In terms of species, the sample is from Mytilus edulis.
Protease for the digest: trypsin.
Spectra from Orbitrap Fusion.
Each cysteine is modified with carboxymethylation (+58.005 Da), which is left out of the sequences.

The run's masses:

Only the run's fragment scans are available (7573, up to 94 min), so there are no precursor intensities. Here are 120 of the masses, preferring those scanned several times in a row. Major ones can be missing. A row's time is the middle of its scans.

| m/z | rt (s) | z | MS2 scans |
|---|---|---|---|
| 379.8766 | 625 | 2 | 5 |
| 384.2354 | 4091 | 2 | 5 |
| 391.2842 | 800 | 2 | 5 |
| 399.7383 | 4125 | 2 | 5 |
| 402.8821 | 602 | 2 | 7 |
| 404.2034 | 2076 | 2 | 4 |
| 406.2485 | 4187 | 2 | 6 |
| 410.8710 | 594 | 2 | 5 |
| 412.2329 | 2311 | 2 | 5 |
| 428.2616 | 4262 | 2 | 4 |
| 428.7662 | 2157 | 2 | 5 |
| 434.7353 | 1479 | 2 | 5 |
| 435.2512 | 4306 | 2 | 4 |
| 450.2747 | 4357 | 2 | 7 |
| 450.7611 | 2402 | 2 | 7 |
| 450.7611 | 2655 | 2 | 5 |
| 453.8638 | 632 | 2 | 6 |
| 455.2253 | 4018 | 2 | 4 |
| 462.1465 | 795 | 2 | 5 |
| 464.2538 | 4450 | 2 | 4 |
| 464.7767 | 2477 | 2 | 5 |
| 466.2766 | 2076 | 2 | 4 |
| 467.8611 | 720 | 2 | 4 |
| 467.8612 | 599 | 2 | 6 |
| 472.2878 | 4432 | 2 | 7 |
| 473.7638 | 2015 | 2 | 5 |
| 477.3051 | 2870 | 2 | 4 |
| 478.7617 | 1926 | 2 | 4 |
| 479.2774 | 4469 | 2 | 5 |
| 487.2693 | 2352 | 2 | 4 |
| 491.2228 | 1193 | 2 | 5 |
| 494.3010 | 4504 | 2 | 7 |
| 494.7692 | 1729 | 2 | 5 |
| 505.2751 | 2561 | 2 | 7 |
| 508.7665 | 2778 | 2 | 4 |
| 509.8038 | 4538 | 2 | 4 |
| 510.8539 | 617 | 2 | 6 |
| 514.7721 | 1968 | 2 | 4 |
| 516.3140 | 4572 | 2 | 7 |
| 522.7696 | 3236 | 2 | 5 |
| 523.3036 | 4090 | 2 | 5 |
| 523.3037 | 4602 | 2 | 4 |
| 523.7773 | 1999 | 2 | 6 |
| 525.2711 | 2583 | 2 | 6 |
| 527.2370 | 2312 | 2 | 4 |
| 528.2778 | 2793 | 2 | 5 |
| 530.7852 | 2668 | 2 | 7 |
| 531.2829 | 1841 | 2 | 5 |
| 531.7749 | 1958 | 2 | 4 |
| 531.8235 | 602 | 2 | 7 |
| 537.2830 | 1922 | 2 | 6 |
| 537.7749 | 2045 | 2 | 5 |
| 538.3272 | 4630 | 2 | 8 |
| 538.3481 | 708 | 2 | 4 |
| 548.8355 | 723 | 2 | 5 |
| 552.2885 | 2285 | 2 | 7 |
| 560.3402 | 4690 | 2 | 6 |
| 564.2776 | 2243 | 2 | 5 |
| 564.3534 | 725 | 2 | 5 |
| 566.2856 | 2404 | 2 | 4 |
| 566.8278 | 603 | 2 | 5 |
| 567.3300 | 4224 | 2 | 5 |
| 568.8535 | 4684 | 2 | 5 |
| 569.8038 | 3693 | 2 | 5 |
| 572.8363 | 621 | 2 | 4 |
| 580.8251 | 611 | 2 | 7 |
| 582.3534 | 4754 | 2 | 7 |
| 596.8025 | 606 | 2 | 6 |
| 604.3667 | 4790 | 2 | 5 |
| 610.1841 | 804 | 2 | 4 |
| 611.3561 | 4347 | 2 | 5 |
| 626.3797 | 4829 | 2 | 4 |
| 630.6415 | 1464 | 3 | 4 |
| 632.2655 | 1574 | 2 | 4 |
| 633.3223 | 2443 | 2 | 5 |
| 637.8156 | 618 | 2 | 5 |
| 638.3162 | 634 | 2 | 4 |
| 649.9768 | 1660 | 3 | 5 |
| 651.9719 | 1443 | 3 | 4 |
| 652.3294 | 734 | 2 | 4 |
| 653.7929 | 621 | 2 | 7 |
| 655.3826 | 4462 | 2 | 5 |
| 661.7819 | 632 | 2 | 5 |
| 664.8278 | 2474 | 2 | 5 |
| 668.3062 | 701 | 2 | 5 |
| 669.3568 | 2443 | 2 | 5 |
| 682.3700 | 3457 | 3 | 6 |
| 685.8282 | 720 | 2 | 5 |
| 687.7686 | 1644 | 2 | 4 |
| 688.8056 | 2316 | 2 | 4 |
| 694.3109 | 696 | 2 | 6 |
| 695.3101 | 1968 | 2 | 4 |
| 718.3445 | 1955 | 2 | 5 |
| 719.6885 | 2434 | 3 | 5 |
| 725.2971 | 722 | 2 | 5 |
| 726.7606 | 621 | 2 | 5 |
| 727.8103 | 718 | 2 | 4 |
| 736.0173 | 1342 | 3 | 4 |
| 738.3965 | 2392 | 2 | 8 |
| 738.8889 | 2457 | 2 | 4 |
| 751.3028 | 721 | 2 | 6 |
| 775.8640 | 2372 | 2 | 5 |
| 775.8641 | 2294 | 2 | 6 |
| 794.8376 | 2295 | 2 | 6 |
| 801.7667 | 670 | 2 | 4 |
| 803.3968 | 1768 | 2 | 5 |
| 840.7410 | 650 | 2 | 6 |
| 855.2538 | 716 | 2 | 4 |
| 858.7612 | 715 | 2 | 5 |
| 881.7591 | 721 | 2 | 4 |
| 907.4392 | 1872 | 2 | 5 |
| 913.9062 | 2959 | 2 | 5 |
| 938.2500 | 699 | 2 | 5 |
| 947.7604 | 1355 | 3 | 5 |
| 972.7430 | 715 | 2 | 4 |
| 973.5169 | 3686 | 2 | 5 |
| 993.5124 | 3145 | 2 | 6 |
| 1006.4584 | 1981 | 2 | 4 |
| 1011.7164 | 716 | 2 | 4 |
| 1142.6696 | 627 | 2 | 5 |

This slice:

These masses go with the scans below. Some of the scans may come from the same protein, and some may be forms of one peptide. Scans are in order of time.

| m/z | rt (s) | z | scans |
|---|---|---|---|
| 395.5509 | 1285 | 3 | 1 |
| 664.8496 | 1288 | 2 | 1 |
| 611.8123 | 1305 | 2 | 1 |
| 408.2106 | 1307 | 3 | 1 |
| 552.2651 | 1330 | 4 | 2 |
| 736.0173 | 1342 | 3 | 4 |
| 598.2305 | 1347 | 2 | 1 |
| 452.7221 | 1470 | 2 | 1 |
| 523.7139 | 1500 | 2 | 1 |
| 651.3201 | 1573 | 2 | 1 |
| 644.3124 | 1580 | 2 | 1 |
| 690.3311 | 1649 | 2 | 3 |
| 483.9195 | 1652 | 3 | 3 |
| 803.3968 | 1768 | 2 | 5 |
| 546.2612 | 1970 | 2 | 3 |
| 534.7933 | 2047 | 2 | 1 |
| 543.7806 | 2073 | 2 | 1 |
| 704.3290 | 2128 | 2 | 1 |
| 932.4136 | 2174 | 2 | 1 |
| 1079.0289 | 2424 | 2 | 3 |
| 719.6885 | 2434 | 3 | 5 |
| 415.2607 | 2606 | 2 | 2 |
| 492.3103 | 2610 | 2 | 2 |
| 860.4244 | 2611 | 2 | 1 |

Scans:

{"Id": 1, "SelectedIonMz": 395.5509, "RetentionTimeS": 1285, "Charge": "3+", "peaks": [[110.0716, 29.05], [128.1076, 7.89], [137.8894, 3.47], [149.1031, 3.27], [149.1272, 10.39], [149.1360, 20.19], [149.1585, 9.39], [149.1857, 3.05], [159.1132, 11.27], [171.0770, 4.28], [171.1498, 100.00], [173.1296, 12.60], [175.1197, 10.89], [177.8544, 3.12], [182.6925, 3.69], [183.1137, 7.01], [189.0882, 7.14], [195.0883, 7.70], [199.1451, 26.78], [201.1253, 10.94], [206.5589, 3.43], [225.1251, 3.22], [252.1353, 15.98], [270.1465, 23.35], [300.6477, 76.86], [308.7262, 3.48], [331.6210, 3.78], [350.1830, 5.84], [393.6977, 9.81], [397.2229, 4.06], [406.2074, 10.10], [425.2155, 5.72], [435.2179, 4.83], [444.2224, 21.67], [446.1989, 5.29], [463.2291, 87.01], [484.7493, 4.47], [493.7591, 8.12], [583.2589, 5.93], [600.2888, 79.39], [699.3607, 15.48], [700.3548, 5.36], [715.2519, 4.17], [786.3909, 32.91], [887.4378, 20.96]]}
Fragment annotation:
* 110.0716 = imm H
* 171.0770 = internal TS-H2O
* 171.1498 = a2+
* 173.1296 = internal VT-CO
* 183.1137 = internal VT-H2O
* 189.0882 = internal TS
* 195.0883 = internal HG
* 199.1451 = b2+
* 201.1253 = internal VT
* 300.6477 = y6++
* 350.1830 = y7++
* 393.6977 = y8++
* 406.2074 = y4+
* 425.2155 = internal TSVH
* 435.2179 = y9-H2O++
* 444.2224 = y9++
* 446.1989 = y5-NH3+
* 463.2291 = y5+
* 484.7493 = y10-H2O++
* 493.7591 = y10++
* 583.2589 = y6-NH3+
* 600.2888 = y6+
* 699.3607 = y7+
* 786.3909 = y8+
* 887.4378 = y9+
Leading candidate: VVVTSVHGSRSG
Probability: 0.99

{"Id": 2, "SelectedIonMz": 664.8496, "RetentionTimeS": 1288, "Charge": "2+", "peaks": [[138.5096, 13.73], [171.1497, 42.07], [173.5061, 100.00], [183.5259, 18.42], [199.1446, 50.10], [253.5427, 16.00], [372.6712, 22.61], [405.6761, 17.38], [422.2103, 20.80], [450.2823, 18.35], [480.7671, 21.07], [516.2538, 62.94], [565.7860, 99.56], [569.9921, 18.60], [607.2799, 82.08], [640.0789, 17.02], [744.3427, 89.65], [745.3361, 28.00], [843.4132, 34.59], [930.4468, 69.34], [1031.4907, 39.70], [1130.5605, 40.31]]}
Compared with scan 1, this peptide measures about 144.05 Da heavier. The peaks in common include scan 1's b2+. Shifted by that mass, divided by the ion's charge: that scan's y5+ to 607.2799 (y7+ here), y6+ to 744.3427 (y8+ here), y6++ to 372.6712 (y8++ here), y7+ to 843.4132 (y9+ here), y7++ to 422.2103 (y9++ here).
Fragment annotation:
* 171.1497 = a2+
* 199.1446 = b2+
* 372.6712 = y8++
* 422.2103 = y9++
* 516.2538 = y11++
* 565.7860 = y12++
* 607.2799 = y7+
* 744.3427 = y8+
* 843.4132 = y9+
* 930.4468 = y10+
* 1031.4907 = y11+
* 1130.5605 = y12+
Leading candidate: VVVTSVHGSRSGSG
Probability: 0.90

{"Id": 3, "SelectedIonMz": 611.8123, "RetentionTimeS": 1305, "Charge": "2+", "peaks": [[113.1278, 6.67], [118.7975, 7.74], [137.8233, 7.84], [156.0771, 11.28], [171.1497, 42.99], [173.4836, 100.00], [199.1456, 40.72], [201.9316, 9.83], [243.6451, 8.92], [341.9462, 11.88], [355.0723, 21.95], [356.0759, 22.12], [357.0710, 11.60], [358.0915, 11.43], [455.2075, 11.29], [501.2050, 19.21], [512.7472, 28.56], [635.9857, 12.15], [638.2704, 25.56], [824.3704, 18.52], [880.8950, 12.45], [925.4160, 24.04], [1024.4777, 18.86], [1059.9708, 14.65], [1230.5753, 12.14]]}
Fragment annotation:
* 156.0771 = y1+
* 171.1497 = a2+
* 199.1456 = b2+
* 501.2050 = y6+
* 512.7472 = y11++
* 638.2704 = y7+
* 824.3704 = y9+
* 925.4160 = y10+
* 1024.4777 = y11+
Leading candidate: VVVTSVHGSGSGH
Probability: 0.99

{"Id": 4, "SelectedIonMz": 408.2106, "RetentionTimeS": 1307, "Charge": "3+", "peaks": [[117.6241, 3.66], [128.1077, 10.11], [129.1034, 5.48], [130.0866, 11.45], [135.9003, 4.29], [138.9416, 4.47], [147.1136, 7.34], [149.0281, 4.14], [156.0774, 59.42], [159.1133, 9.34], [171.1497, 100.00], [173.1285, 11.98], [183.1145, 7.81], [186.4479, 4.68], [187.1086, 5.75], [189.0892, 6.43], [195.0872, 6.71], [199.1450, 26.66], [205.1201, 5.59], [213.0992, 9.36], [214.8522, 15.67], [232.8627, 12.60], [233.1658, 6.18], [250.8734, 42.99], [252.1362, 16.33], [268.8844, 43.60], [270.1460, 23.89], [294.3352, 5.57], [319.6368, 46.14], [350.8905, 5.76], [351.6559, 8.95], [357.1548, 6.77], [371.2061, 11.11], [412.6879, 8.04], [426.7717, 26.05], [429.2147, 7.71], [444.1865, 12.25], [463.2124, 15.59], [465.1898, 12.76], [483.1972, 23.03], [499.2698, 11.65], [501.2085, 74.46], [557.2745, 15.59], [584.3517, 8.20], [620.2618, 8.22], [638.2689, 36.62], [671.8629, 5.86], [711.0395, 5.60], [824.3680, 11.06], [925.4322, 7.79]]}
The same neutral mass as scan 3, in a different charge state and at about the same time. The peaks in common include that scan's b2+, y1+, y6+, y7+ and y9+.
Fragment annotation:
* 156.0774 = y1+
* 159.1133 = internal SV-CO
* 171.1497 = a2+
* 187.1086 = internal SV
* 189.0892 = internal TS
* 195.0872 = y2-H2O+
* 199.1450 = b2+
* 213.0992 = y2+
* 319.6368 = y7++
* 357.1548 = y4+
* 412.6879 = y9++
* 444.1865 = y5+
* 463.2124 = y10++
* 483.1972 = y6-H2O+
* 501.2085 = y6+
* 620.2618 = y7-H2O+
* 638.2689 = y7+
* 824.3680 = y9+
Leading candidate: VVVTSVHGSGSGH
Probability: 0.99

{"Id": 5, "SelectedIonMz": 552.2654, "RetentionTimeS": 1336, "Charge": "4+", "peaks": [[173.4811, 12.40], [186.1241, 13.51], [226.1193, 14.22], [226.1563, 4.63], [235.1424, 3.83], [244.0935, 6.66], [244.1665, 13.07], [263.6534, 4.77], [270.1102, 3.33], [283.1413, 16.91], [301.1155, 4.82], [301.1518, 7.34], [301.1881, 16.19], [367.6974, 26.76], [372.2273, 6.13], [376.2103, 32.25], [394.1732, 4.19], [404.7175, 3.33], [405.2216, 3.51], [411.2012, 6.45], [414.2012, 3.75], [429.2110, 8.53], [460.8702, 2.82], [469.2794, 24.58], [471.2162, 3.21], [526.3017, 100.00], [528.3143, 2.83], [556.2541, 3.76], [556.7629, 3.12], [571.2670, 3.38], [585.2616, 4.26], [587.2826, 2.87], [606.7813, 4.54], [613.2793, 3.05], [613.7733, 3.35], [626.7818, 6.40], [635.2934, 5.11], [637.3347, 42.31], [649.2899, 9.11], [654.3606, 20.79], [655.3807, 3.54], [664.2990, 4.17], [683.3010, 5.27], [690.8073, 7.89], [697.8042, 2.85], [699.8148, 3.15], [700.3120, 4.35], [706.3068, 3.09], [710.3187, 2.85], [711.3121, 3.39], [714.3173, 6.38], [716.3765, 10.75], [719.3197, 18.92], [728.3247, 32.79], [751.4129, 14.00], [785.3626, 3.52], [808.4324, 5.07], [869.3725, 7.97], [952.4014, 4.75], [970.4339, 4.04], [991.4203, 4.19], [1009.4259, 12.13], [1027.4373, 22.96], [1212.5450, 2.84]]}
Fragment annotation:
* 186.1241 = internal GK
* 226.1193 = internal PQ
* 226.1563 = y2-H2O+
* 235.1424 = y5++
* 244.0935 = b3+
* 244.1665 = y2+
* 263.6534 = y6++
* 270.1102 = internal GPD
* 283.1413 = internal GPQ
* 301.1155 = b4+
* 301.1518 = internal DGK
* 301.1881 = y3+
* 367.6974 = y8-NH3++
* 372.2273 = y4+
* 376.2103 = y8++
* 404.7175 = y9++
* 411.2012 = b5-H2O+
* 414.2012 = internal DGKP(+15.99)
* 429.2110 = b5+
* 469.2794 = y5+
* 526.3017 = y6+
* 556.2541 = b12++
* 637.3347 = y7-NH3+
* 649.2899 = b14++
* 654.3606 = y7+
* 690.8073 = b15-H2O++
* 699.8148 = b15++
* 700.3120 = b15++ iso1
* 719.3197 = b16-H2O++
* 728.3247 = b16++
* 751.4129 = y8+
* 808.4324 = y9+
Leading candidate: GADGKP(+15.99)GDKGPDGETGPQGPAGPK
Probability: 0.70

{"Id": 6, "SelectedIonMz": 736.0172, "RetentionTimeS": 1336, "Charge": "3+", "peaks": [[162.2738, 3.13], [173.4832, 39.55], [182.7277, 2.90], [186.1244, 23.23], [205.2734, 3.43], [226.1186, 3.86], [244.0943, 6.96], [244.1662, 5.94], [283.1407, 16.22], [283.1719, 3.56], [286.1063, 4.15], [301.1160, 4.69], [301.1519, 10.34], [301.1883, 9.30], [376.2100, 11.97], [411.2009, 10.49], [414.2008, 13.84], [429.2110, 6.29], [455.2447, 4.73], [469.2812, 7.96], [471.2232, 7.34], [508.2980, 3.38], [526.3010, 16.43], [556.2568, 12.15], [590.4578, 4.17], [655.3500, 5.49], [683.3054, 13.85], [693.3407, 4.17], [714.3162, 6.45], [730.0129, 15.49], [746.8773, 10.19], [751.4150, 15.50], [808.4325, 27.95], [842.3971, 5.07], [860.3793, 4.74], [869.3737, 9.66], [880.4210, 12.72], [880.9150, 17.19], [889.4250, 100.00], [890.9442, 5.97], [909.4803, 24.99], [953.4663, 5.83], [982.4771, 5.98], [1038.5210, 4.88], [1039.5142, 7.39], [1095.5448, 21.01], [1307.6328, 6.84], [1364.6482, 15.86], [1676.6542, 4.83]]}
Fragment annotation:
* 186.1244 = internal GK
* 226.1186 = internal PQ
* 244.0943 = b3+
* 244.1662 = y2+
* 283.1407 = internal GPQ
* 286.1063 = internal P(+15.99)GD
* 301.1160 = b4+
* 301.1519 = internal DGK
* 301.1883 = y3+
* 376.2100 = y8++
* 411.2009 = b5-H2O+
* 414.2008 = internal DGKP(+15.99)
* 429.2110 = b5+
* 455.2447 = y10++
* 469.2812 = y5+
* 471.2232 = internal P(+15.99)GDKG
* 526.3010 = y6+
* 556.2568 = b12++
* 714.3162 = b8+
* 730.0129 = precursor-H2O+++
* 746.8773 = y16++
* 751.4150 = y8+
* 808.4325 = y9+
* 842.3971 = b9+
* 860.3793 = b19-H2O++
* 880.4210 = y19-H2O++
* 880.9150 = y19-NH3++
* 889.4250 = y19++
* 909.4803 = y10+
* 953.4663 = y20++
* 1038.5210 = y11+
* 1095.5448 = y12+
* 1307.6328 = y14+
* 1364.6482 = y15+
Leading candidate: GADGKP(+15.99)GDKGPDGETGPQGPAGPK
Probability: 0.70

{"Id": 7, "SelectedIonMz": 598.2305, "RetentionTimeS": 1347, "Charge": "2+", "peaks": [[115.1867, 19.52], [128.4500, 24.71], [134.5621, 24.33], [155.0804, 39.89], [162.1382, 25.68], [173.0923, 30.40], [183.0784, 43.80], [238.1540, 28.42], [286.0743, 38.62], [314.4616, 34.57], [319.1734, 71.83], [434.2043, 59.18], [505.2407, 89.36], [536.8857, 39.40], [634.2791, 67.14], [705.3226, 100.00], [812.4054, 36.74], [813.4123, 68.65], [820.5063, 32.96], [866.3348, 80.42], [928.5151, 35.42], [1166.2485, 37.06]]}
Fragment annotation:
* 173.0923 = a2+
* 183.0784 = b2-H2O+
* 319.1734 = y3+
* 434.2043 = y4+
* 505.2407 = y5+
* 634.2791 = y6+
* 705.3226 = y7+
* 866.3348 = y8+
Leading candidate: EAECAEADSGR
Probability: 0.99

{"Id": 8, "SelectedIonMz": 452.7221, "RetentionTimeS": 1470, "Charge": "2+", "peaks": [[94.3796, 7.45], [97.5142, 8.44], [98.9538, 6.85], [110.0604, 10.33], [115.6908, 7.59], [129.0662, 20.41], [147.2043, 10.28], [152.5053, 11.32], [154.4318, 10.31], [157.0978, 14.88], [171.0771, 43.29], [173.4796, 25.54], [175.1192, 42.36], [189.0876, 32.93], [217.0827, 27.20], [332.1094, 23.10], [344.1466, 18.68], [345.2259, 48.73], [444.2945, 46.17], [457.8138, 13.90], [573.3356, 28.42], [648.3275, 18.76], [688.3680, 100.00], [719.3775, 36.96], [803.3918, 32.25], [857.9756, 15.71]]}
Fragment annotation:
* 175.1192 = y1+
* 189.0876 = a2+
* 217.0827 = b2+
* 332.1094 = b3+
* 344.1466 = internal DEV
* 345.2259 = y3+
* 444.2945 = y4+
* 573.3356 = y5+
* 688.3680 = y6+
* 803.3918 = y7+
Leading candidate: TDDEVVAR
Probability: 0.99

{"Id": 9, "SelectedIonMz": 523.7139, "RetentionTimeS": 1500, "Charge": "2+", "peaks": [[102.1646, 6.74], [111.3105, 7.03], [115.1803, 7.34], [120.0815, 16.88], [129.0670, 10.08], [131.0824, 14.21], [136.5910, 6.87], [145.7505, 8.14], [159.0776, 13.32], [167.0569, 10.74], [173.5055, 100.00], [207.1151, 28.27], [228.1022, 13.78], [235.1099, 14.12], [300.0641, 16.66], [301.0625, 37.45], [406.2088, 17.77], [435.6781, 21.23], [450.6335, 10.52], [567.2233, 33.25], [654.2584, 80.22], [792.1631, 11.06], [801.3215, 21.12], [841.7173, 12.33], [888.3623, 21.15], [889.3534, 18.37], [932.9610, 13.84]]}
Fragment annotation:
* 120.0815 = imm F
* 131.0824 = a2+
* 159.0776 = b2+
* 207.1151 = internal SF-CO
* 228.1022 = b3-H2O+
* 235.1099 = internal SF
* 406.2088 = y4+
* 435.6781 = y8-H2O++
* 567.2233 = y5+
* 654.2584 = y6+
* 801.3215 = y7+
* 888.3623 = y8+
Leading candidate: ASSFSCGSSR
Probability: 0.99

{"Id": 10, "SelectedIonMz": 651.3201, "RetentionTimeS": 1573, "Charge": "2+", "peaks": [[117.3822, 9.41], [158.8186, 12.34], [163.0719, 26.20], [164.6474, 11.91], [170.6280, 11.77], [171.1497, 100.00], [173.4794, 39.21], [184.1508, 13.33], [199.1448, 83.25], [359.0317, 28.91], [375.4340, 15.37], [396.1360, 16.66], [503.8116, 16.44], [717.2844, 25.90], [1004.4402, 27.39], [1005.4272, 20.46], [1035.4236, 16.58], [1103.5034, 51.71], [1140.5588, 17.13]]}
Fragment annotation:
* 163.0719 = y2+
* 171.1497 = a2+
* 199.1448 = b2+
* 717.2844 = y8+
* 1004.4402 = y11+
* 1103.5034 = y12+
Leading candidate: VVVTSVHDTGSGSG
Probability: 0.90

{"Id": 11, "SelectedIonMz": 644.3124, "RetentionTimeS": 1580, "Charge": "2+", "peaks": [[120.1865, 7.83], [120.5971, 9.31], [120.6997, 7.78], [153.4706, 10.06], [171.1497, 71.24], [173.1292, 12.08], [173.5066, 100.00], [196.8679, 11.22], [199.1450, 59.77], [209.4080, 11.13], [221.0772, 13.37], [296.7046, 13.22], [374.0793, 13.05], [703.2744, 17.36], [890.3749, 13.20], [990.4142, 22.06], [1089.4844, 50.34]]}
Fragment annotation:
* 171.1497 = a2+
* 199.1450 = b2+
* 221.0772 = y2+
* 990.4142 = y11+
* 1089.4844 = y12+
Leading candidate: VVVTSVHGSGSGSD
Probability: 0.90

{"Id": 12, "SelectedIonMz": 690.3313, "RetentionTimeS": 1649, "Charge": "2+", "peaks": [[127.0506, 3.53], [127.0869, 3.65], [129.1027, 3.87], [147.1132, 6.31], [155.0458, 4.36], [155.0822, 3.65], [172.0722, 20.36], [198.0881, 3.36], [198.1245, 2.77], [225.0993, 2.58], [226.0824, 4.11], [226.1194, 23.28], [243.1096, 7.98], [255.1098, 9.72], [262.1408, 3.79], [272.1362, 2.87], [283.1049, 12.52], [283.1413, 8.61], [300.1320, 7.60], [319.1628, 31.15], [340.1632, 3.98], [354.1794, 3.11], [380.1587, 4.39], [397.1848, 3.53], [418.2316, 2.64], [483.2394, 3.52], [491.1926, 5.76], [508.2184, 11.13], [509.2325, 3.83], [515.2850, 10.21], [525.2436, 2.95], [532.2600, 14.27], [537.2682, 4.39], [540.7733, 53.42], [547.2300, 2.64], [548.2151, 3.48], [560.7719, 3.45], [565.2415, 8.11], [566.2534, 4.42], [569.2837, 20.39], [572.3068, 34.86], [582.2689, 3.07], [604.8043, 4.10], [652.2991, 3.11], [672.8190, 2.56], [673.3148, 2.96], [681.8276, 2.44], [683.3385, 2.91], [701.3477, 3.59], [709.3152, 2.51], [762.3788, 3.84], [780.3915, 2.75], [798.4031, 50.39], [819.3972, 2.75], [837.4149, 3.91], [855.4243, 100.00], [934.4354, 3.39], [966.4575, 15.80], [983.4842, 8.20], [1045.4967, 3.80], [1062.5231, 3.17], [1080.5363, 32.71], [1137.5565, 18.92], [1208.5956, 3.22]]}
Fragment annotation:
* 127.0869 = internal GP-CO
* 129.1027 = y1-H2O+
* 147.1132 = y1+
* 155.0458 = b2-NH3+
* 155.0822 = internal GP
* 172.0722 = b2+
* 198.1245 = internal PQ-CO
* 225.0993 = b3-H2O+
* 226.0824 = b3-NH3+
* 226.1194 = internal PQ
* 243.1096 = b3+
* 262.1408 = y2+
* 272.1362 = a4+
* 283.1049 = b4-NH3+
* 283.1413 = internal GPQ
* 300.1320 = b4+
* 319.1628 = y3+
* 340.1632 = internal NAGP
* 354.1794 = internal AGPQ
* 380.1587 = b5-NH3+
* 397.1848 = b5+
* 418.2316 = y4+
* 483.2394 = y10-H2O++
* 508.2184 = b6-NH3+
* 515.2850 = y5+
* 525.2436 = b6+
* 532.2600 = y11-NH3++
* 537.2682 = internal PEGPVG
* 540.7733 = y11++
* 560.7719 = y12-NH3++
* 565.2415 = b7-NH3+
* 569.2837 = y12++
* 572.3068 = y6+
* 582.2689 = b7+
* 604.8043 = y13++
* 681.8276 = precursor-NH3++
* 683.3385 = y7-H2O+
* 701.3477 = y7+
* 780.3915 = y8-H2O+
* 798.4031 = y8+
* 837.4149 = y9-H2O+
* 855.4243 = y9+
* 966.4575 = y10-NH3+
* 983.4842 = y10+
* 1062.5231 = y11-H2O+
* 1080.5363 = y11+
* 1137.5565 = y12+
* 1208.5956 = y13+
Leading candidate: GNAGPQGPEGPVGDK
Probability: 0.99

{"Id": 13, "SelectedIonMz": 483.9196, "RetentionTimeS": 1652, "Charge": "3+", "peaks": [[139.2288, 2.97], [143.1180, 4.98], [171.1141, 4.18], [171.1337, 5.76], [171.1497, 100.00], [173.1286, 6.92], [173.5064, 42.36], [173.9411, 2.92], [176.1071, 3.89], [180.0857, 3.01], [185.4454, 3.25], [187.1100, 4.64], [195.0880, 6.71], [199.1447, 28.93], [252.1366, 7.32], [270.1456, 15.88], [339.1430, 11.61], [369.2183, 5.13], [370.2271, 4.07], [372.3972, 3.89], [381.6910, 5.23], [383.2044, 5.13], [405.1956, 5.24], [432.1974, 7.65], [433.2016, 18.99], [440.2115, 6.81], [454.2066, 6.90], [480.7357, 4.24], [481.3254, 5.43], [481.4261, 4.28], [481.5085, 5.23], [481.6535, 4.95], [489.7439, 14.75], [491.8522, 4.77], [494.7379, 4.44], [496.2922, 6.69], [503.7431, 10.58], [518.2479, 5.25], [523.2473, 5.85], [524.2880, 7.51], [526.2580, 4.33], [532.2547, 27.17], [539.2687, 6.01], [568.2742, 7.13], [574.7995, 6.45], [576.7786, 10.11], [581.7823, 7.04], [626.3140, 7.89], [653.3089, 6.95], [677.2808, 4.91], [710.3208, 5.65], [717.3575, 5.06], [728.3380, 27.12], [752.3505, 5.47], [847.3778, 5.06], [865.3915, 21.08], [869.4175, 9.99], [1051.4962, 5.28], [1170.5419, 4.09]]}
Compared with scan 3, this peptide measures about 227.13 Da heavier. The peaks in common include that scan's b2+. Moved by the same mass, divided by the ion's charge: that scan's y1+ to 383.2044 (y4+ here), y6+ to 728.3380 (y9+ here), y7+ to 865.3915 (y10+ here), y9+ to 1051.4962 (y12+ here), y11++ to 626.3140 (y14++ here).
Fragment annotation:
* 171.1141 = y2-H2O+
* 171.1497 = a2+
* 187.1100 = internal SV
* 195.0880 = internal HG
* 199.1447 = b2+
* 339.1430 = internal HGSG
* 383.2044 = y4+
* 433.2016 = y10++
* 526.2580 = y12++
* 576.7786 = y13++
* 626.3140 = y14++
* 653.3089 = y8-H2O+
* 710.3208 = y9-H2O+
* 728.3380 = y9+
* 847.3778 = y10-H2O+
* 865.3915 = y10+
* 1051.4962 = y12+
Leading candidate: VVVTSVHGSGSGHGIG
Probability: 0.90

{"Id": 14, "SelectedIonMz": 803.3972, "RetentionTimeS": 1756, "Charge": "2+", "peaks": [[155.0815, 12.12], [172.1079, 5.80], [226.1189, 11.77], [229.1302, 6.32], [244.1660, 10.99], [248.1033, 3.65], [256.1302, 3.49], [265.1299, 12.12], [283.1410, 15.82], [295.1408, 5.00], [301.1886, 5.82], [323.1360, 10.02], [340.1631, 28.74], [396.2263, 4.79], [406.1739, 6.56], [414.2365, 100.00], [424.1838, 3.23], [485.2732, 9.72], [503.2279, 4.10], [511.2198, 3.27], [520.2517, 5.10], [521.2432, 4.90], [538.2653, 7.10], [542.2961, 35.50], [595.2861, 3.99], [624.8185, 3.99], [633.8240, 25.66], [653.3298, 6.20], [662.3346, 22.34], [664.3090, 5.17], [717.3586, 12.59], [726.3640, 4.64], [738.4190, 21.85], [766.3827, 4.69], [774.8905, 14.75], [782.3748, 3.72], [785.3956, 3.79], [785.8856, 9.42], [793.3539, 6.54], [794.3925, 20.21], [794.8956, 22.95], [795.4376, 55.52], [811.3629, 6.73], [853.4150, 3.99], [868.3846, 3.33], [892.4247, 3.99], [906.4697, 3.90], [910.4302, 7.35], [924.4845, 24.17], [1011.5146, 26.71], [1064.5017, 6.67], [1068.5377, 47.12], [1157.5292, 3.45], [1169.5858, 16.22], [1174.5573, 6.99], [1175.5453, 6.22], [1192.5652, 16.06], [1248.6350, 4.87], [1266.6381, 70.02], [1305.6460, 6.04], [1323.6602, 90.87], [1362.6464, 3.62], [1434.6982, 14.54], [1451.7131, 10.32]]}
Fragment annotation:
* 155.0815 = b2+
* 226.1189 = internal PQ
* 244.1660 = y2+
* 256.1302 = internal GPT
* 265.1299 = b3-H2O+
* 283.1410 = b3+
* 301.1886 = y3+
* 323.1360 = b4-NH3+
* 340.1631 = b4+
* 396.2263 = y4-H2O+
* 414.2365 = y4+
* 485.2732 = y5+
* 520.2517 = b6-H2O+
* 521.2432 = b6-NH3+
* 538.2653 = b6+
* 542.2961 = y6+
* 595.2861 = b7+
* 624.8185 = y14-H2O++
* 633.8240 = y14++
* 653.3298 = y15-H2O++
* 662.3346 = y15++
* 664.3090 = b8-H2O+
* 717.3586 = y16-H2O++
* 726.3640 = y16++
* 738.4190 = y8+
* 766.3827 = y17-NH3++
* 774.8905 = y17++
* 793.3539 = b9-H2O+
* 794.3925 = precursor-H2O++
* 794.8956 = precursor-H2O++ iso1
* 795.4376 = y9+
* 811.3629 = b9+
* 868.3846 = b10+
* 906.4697 = y10-H2O+
* 924.4845 = y10+
* 1011.5146 = y11+
* 1064.5017 = b12+
* 1068.5377 = y12+
* 1169.5858 = y13+
* 1174.5573 = b14-H2O+
* 1175.5453 = b14-NH3+
* 1192.5652 = b14+
* 1248.6350 = y14-H2O+
* 1266.6381 = y14+
* 1305.6460 = y15-H2O+
* 1323.6602 = y15+
* 1362.6464 = b16+
* 1434.6982 = y16-NH3+
* 1451.7131 = y16+
Leading candidate: GPQGPTGSEGPVGAP(+15.99)GPK
Probability: 0.90

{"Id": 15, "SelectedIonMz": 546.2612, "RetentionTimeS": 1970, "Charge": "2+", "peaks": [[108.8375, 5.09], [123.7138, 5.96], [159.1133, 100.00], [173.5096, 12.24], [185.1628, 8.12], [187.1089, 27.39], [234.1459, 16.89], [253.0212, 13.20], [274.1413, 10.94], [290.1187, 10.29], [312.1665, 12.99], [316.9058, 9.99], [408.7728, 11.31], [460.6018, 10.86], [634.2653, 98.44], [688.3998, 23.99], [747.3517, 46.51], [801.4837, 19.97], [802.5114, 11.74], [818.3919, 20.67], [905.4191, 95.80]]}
Fragment annotation:
* 159.1133 = a2+
* 187.1089 = b2+
* 274.1413 = b3+
* 312.1665 = y3-NH3+
* 634.2653 = y6+
* 747.3517 = y7+
* 818.3919 = y8+
* 905.4191 = y9+
Leading candidate: SVSALGSCGPR
Probability: 0.90

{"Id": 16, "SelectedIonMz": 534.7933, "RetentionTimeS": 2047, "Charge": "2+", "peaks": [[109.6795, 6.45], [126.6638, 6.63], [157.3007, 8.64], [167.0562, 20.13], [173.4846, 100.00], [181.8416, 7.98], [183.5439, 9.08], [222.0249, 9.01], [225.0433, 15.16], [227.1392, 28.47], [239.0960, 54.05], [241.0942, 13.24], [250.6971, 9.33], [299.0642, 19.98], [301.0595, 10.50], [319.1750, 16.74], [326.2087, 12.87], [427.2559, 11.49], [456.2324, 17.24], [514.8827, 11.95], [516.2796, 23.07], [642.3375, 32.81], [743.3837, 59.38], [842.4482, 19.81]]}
Fragment annotation:
* 227.1392 = b2+
* 319.1750 = y3+
* 326.2087 = b3+
* 427.2559 = b4+
* 456.2324 = y4+
* 642.3375 = y6+
* 743.3837 = y7+
* 842.4482 = y8+
Leading candidate: (+27.99)-VVVTSVHGSR
Probability: 0.85

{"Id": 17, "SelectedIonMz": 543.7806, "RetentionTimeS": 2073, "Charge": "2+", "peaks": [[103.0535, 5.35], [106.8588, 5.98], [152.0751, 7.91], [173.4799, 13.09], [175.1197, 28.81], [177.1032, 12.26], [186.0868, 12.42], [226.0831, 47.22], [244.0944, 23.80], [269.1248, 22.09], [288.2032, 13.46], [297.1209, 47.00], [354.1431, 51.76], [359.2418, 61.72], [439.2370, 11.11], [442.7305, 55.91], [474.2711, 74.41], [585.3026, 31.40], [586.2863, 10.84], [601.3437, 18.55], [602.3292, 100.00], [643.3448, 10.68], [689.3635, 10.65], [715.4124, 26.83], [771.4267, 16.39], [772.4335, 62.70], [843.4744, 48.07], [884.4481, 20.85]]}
Fragment annotation:
* 175.1197 = y1+
* 186.0868 = internal NA
* 226.0831 = b2-H2O+
* 244.0944 = b2+
* 288.2032 = y2+
* 297.1209 = b3-H2O+
* 354.1431 = b4-H2O+
* 359.2418 = y3+
* 474.2711 = y4+
* 585.3026 = y5-NH3+
* 602.3292 = y5+
* 715.4124 = y6+
* 772.4335 = y7+
* 843.4744 = y8+
Leading candidate: ENAGLQN(+0.98)ALR
Probability: 0.99

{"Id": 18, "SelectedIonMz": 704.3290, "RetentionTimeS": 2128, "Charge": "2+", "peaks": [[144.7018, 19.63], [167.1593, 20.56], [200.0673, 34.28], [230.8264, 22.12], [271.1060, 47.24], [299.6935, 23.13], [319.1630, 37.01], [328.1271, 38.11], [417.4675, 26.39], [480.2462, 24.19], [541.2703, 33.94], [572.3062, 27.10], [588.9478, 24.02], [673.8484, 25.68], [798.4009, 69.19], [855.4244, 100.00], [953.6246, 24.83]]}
Compared with scan 12, this peptide measures about 28.00 Da heavier. Recurring here: scan 12's y3+, y6+, y8+ and y9+. Moved by the same mass: scan 12's b2+ to 200.0673, b3+ to 271.1060, b4+ to 328.1271.
Fragment annotation:
* 200.0673 = b2+
* 271.1060 = b3+
* 319.1630 = y3+
* 328.1271 = b4+
* 480.2462 = internal PEGPV
* 572.3062 = y6+
* 798.4009 = y8+
* 855.4244 = y9+
Leading candidate: (+27.99)-GNAGPQGPEGPVGDK
Probability: 0.90

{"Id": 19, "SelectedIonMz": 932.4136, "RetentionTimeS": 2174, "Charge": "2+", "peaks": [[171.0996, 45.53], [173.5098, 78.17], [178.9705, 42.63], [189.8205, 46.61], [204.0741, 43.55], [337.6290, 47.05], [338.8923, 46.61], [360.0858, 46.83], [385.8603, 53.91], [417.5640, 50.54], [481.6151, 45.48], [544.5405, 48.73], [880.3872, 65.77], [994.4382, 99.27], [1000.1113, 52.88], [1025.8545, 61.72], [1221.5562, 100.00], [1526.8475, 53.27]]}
Fragment annotation:
* 880.3872 = y8+
* 994.4382 = y9+
* 1221.5562 = y11+
Leading candidate: N(+0.98)GQNEVNLNSEGTETEK
Probability: 0.40
Other contenders: NGQN(+0.98)EVNLNSEGTETEK, 0.15

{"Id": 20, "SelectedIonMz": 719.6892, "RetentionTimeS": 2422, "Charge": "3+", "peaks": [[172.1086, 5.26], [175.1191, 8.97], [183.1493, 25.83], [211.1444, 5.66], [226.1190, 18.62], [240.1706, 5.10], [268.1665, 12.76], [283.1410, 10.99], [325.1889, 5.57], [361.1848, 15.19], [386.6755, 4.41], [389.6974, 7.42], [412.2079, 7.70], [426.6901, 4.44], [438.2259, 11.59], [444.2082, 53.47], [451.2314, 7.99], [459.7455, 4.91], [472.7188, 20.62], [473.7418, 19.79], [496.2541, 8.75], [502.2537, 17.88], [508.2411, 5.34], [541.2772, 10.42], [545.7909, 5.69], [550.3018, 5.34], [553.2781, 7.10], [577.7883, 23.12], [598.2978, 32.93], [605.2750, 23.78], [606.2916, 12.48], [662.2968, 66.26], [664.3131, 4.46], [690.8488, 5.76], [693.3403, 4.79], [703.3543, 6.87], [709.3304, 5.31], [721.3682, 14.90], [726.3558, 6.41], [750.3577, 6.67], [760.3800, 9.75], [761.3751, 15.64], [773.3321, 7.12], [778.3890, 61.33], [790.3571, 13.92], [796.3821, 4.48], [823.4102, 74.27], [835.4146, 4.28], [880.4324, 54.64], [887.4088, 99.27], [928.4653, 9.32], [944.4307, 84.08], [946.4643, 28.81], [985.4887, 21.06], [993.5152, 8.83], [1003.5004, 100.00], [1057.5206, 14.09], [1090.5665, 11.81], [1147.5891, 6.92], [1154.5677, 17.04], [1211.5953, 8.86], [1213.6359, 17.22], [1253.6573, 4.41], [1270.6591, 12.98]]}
Fragment annotation:
* 175.1191 = y1+
* 183.1493 = internal PL-CO
* 211.1444 = internal PL
* 226.1190 = internal PQ
* 268.1665 = internal GPL
* 283.1410 = internal QGP
* 325.1889 = internal GPLG
* 361.1848 = y3+
* 386.6755 = y7-H2O++
* 412.2079 = y8-CH4SO++
* 444.2082 = y8++
* 451.2314 = internal PAGPAG
* 472.7188 = y9++
* 496.2541 = b6+
* 541.2772 = y5-CH4SO+
* 545.7909 = y11-CH4SO++
* 550.3018 = internal PLGPQG
* 553.2781 = b7+
* 577.7883 = y11++
* 598.2978 = y6-CH4SO+
* 605.2750 = y5+
* 662.2968 = y6+
* 703.3543 = b9-H2O+
* 721.3682 = b9+
* 726.3558 = y7-CH4SO+
* 760.3800 = b10-H2O+
* 773.3321 = y7-NH3+
* 778.3890 = b10+
* 790.3571 = y7+
* 823.4102 = y8-CH4SO+
* 880.4324 = y9-CH4SO+
* 887.4088 = y8+
* 928.4653 = b12-H2O+
* 944.4307 = y9+
* 985.4887 = b13-H2O+
* 993.5152 = y10-CH4SO+
* 1003.5004 = b13+
* 1057.5206 = y10+
* 1090.5665 = y11-CH4SO+
* 1147.5891 = y12-CH4SO+
* 1154.5677 = y11+
* 1211.5953 = y12+
* 1213.6359 = b15+
* 1270.6591 = b16+
Leading candidate: GPVGGQGPAGPAGPLGPQGPM(+15.99)GER
Probability: 0.95

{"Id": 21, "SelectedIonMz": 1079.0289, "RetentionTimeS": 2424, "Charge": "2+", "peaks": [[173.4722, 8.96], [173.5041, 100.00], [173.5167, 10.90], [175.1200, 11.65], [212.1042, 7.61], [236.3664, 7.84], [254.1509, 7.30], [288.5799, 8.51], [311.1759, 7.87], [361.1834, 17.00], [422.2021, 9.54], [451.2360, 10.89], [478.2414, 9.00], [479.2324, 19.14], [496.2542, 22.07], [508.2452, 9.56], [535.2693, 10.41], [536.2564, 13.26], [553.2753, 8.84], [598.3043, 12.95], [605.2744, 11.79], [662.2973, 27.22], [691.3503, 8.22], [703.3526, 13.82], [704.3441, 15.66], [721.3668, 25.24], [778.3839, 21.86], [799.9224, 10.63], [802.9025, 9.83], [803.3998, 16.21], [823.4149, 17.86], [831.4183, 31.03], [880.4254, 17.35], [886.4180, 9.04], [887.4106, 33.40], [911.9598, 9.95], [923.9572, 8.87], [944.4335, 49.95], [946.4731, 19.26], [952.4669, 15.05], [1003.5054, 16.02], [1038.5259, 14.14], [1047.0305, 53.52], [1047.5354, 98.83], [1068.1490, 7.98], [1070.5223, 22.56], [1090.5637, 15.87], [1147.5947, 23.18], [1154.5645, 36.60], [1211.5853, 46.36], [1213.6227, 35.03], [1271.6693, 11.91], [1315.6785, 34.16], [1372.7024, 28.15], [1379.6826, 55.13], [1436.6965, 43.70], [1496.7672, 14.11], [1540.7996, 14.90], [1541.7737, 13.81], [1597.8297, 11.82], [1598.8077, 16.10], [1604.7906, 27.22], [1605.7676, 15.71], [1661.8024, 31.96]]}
The same neutral mass as scan 20, in a different charge state and at about the same time. Recurring here: scan 20's y1+, y3+, y5+, y6+, y8+, y9+, y11+ and y12+.
Fragment annotation:
* 175.1200 = y1+
* 254.1509 = b3+
* 311.1759 = b4+
* 361.1834 = y3+
* 451.2360 = internal PAGPAG
* 478.2414 = b6-H2O+
* 479.2324 = b6-NH3+
* 496.2542 = b6+
* 535.2693 = b7-H2O+
* 536.2564 = b7-NH3+
* 553.2753 = b7+
* 605.2744 = y5+
* 662.2973 = y6+
* 703.3526 = b9-H2O+
* 704.3441 = b9-NH3+
* 721.3668 = b9+
* 778.3839 = b10+
* 802.9025 = y17++
* 803.3998 = y17++ iso1
* 823.4149 = y8-CH4SO+
* 831.4183 = y18++
* 886.4180 = y19-H2O++
* 887.4106 = y8+
* 923.9572 = y20++
* 944.4335 = y9+
* 946.4731 = b12+
* 952.4669 = y21++
* 1003.5054 = b13+
* 1047.0305 = precursor-CH4SO++
* 1047.5354 = precursor-CH4SO++ iso1
* 1070.5223 = precursor-NH3++
* 1090.5637 = y11-CH4SO+
* 1147.5947 = y12-CH4SO+
* 1154.5645 = y11+
* 1211.5853 = y12+
* 1213.6227 = b15+
* 1315.6785 = y14-CH4SO+
* 1372.7024 = y15-CH4SO+
* 1379.6826 = y14+
* 1436.6965 = y15+
* 1540.7996 = y17-CH4SO+
* 1604.7906 = y17+
* 1661.8024 = y18+
Leading candidate: GPVGGQGPAGPAGPLGPQGPM(+15.99)GER
Probability: 0.98

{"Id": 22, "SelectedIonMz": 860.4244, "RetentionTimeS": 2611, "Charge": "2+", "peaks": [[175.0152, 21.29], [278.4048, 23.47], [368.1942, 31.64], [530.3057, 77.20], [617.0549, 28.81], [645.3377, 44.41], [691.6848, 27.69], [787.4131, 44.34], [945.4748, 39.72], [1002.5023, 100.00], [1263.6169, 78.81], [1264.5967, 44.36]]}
Fragment annotation:
* 530.3057 = y6+
* 645.3377 = y7+
* 787.4131 = y9+
* 945.4748 = y11+
* 1002.5023 = y12+
* 1263.6169 = y15+
Leading candidate: ASAGGLGGFGSAAAN(+0.98)AAAAAR
Probability: 0.90

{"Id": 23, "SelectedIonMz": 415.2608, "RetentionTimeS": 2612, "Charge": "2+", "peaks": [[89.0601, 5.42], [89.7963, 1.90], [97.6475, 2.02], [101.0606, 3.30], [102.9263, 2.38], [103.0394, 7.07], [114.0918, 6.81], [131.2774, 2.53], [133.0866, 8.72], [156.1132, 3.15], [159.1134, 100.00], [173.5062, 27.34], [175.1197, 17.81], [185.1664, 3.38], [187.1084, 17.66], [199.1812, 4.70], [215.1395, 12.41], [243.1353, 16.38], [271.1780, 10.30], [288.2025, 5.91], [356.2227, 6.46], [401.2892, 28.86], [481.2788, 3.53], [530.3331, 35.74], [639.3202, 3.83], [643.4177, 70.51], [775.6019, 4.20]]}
Fragment annotation:
* 159.1134 = a2+
* 175.1197 = y1+
* 187.1084 = b2+
* 215.1395 = internal IE-CO
* 243.1353 = internal IE
* 271.1780 = y2-NH3+
* 288.2025 = y2+
* 356.2227 = internal IEI
* 401.2892 = y3+
* 530.3331 = y4+
* 643.4177 = y5+
Leading candidate: SVIEIIR
Probability: 0.98

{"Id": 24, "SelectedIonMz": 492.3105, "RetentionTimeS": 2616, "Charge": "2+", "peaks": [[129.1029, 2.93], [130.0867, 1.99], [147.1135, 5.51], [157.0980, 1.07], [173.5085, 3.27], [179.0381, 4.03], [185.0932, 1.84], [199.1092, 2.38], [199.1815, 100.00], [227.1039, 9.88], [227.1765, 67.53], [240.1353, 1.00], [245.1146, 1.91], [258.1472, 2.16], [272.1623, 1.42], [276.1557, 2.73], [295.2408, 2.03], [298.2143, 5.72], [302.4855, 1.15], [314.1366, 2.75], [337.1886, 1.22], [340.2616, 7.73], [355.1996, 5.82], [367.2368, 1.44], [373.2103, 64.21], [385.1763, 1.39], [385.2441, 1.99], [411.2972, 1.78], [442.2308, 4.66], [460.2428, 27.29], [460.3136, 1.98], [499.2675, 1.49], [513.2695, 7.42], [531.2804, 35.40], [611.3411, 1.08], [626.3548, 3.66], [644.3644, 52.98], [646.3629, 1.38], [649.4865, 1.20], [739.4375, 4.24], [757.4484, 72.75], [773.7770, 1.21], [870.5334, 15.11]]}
Fragment annotation:
* 129.1029 = y1-H2O+
* 130.0867 = y1-NH3+
* 147.1135 = y1+
* 157.0980 = internal SP-CO
* 185.0932 = internal SP
* 199.1092 = internal PE-CO
* 199.1815 = a2+
* 227.1039 = internal PE
* 227.1765 = b2+
* 258.1472 = y2-H2O+
* 272.1623 = internal LAS
* 276.1557 = y2+
* 298.2143 = internal ILA
* 314.1366 = internal SPE
* 340.2616 = b3+
* 355.1996 = y3-H2O+
* 373.2103 = y3+
* 385.1763 = internal ASPE
* 385.2441 = internal ILAS
* 411.2972 = internal LILA
* 442.2308 = y4-H2O+
* 460.2428 = y4+
* 513.2695 = y5-H2O+
* 531.2804 = y5+
* 626.3548 = y6-H2O+
* 644.3644 = y6+
* 739.4375 = y7-H2O+
* 757.4484 = y7+
* 870.5334 = y8+
Leading candidate: ILILASPEK
Probability: 0.99

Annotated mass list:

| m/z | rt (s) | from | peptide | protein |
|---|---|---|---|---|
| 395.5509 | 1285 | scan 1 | VVVTSVHGSRSG | Uncharacterized protein (A0A8S3SVQ3) |
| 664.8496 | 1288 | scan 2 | VVVTSVHGSRSGSG | Uncharacterized protein (A0A8S3SVQ3) |
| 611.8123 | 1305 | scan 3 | VVVTSVHGSGSGH | Uncharacterized protein (A0A8S3SVQ3) |
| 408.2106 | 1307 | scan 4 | VVVTSVHGSGSGH | Uncharacterized protein (A0A8S3SVQ3) |
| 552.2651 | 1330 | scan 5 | GADGKP(+15.99)GDKGPDGETGPQGPAGPK (uncertain) | preCol-D, if the peptide is right |
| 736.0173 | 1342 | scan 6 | GADGKP(+15.99)GDKGPDGETGPQGPAGPK (uncertain) | preCol-D, if the peptide is right |
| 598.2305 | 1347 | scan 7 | EAECAEADSGR | - |
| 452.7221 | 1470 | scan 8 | TDDEVVAR | HSP90B (A0A8S3S5L7) |
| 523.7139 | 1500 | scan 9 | ASSFSCGSSR | - |
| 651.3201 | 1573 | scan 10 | VVVTSVHDTGSGSG | Uncharacterized protein (A0A8S3SVQ3) |
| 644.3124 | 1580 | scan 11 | VVVTSVHGSGSGSD | Uncharacterized protein (A0A8S3SVQ3) |
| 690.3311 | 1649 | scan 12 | GNAGPQGPEGPVGDK | Nongradient byssal (O76271) |
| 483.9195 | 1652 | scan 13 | VVVTSVHGSGSGHGIG | Uncharacterized protein (A0A8S3SVQ3) |
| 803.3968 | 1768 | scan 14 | GPQGPTGSEGPVGAP(+15.99)GPK | preCol-D |
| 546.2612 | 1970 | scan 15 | SVSALGSCGPR | - |
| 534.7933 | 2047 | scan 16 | (+27.99)-VVVTSVHGSR | Uncharacterized protein (A0A8S3SVQ3) |
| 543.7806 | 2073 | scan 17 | ENAGLQN(+0.98)ALR | Paramyosin (A0A8S3RM96) |
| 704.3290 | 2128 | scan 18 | (+27.99)-GNAGPQGPEGPVGDK | Nongradient byssal (O76271) |
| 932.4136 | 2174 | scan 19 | N(+0.98)GQNEVNLNSEGTETEK (only a guess) | Uncharacterized protein (A0A8S3Q186), if the peptide is right |
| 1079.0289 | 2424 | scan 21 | GPVGGQGPAGPAGPLGPQGPM(+15.99)GER | preCol-D |
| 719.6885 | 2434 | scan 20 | GPVGGQGPAGPAGPLGPQGPM(+15.99)GER | preCol-D |
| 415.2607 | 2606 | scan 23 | SVIEIIR | Glycoside hydrolase family 5 domain-containing protein (A0A8S3QZ11) |
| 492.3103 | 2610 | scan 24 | ILILASPEK | Glycoside hydrolase family 5 domain-containing protein (A0A8S3QZ11) |
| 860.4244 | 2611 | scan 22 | ASAGGLGGFGSAAAN(+0.98)AAAAAR | preCol-D |

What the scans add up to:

- Scans 1, 2, 3, 4, 10, 11, 13 and 16: 7 peptides of Uncharacterized protein (MEDL_37993, A0A8S3SVQ3). These scans cover residues 218-231, 441-456, 657-670 and 1112-1125 of its 1297 residues.
- Scans 14, 20, 21 and 22: 3 peptides of Precollagen D (preCol-D, O44367). These scans cover residues 106-126 and 530-571 of its 922 residues. Scans 5 and 6 may belong here too.
- Scans 23 and 24: 2 peptides of Glycoside hydrolase family 5 domain-containing protein (MEDL_16535, A0A8S3QZ11). These scans cover residues 58-64 and 74-82 of its 238 residues.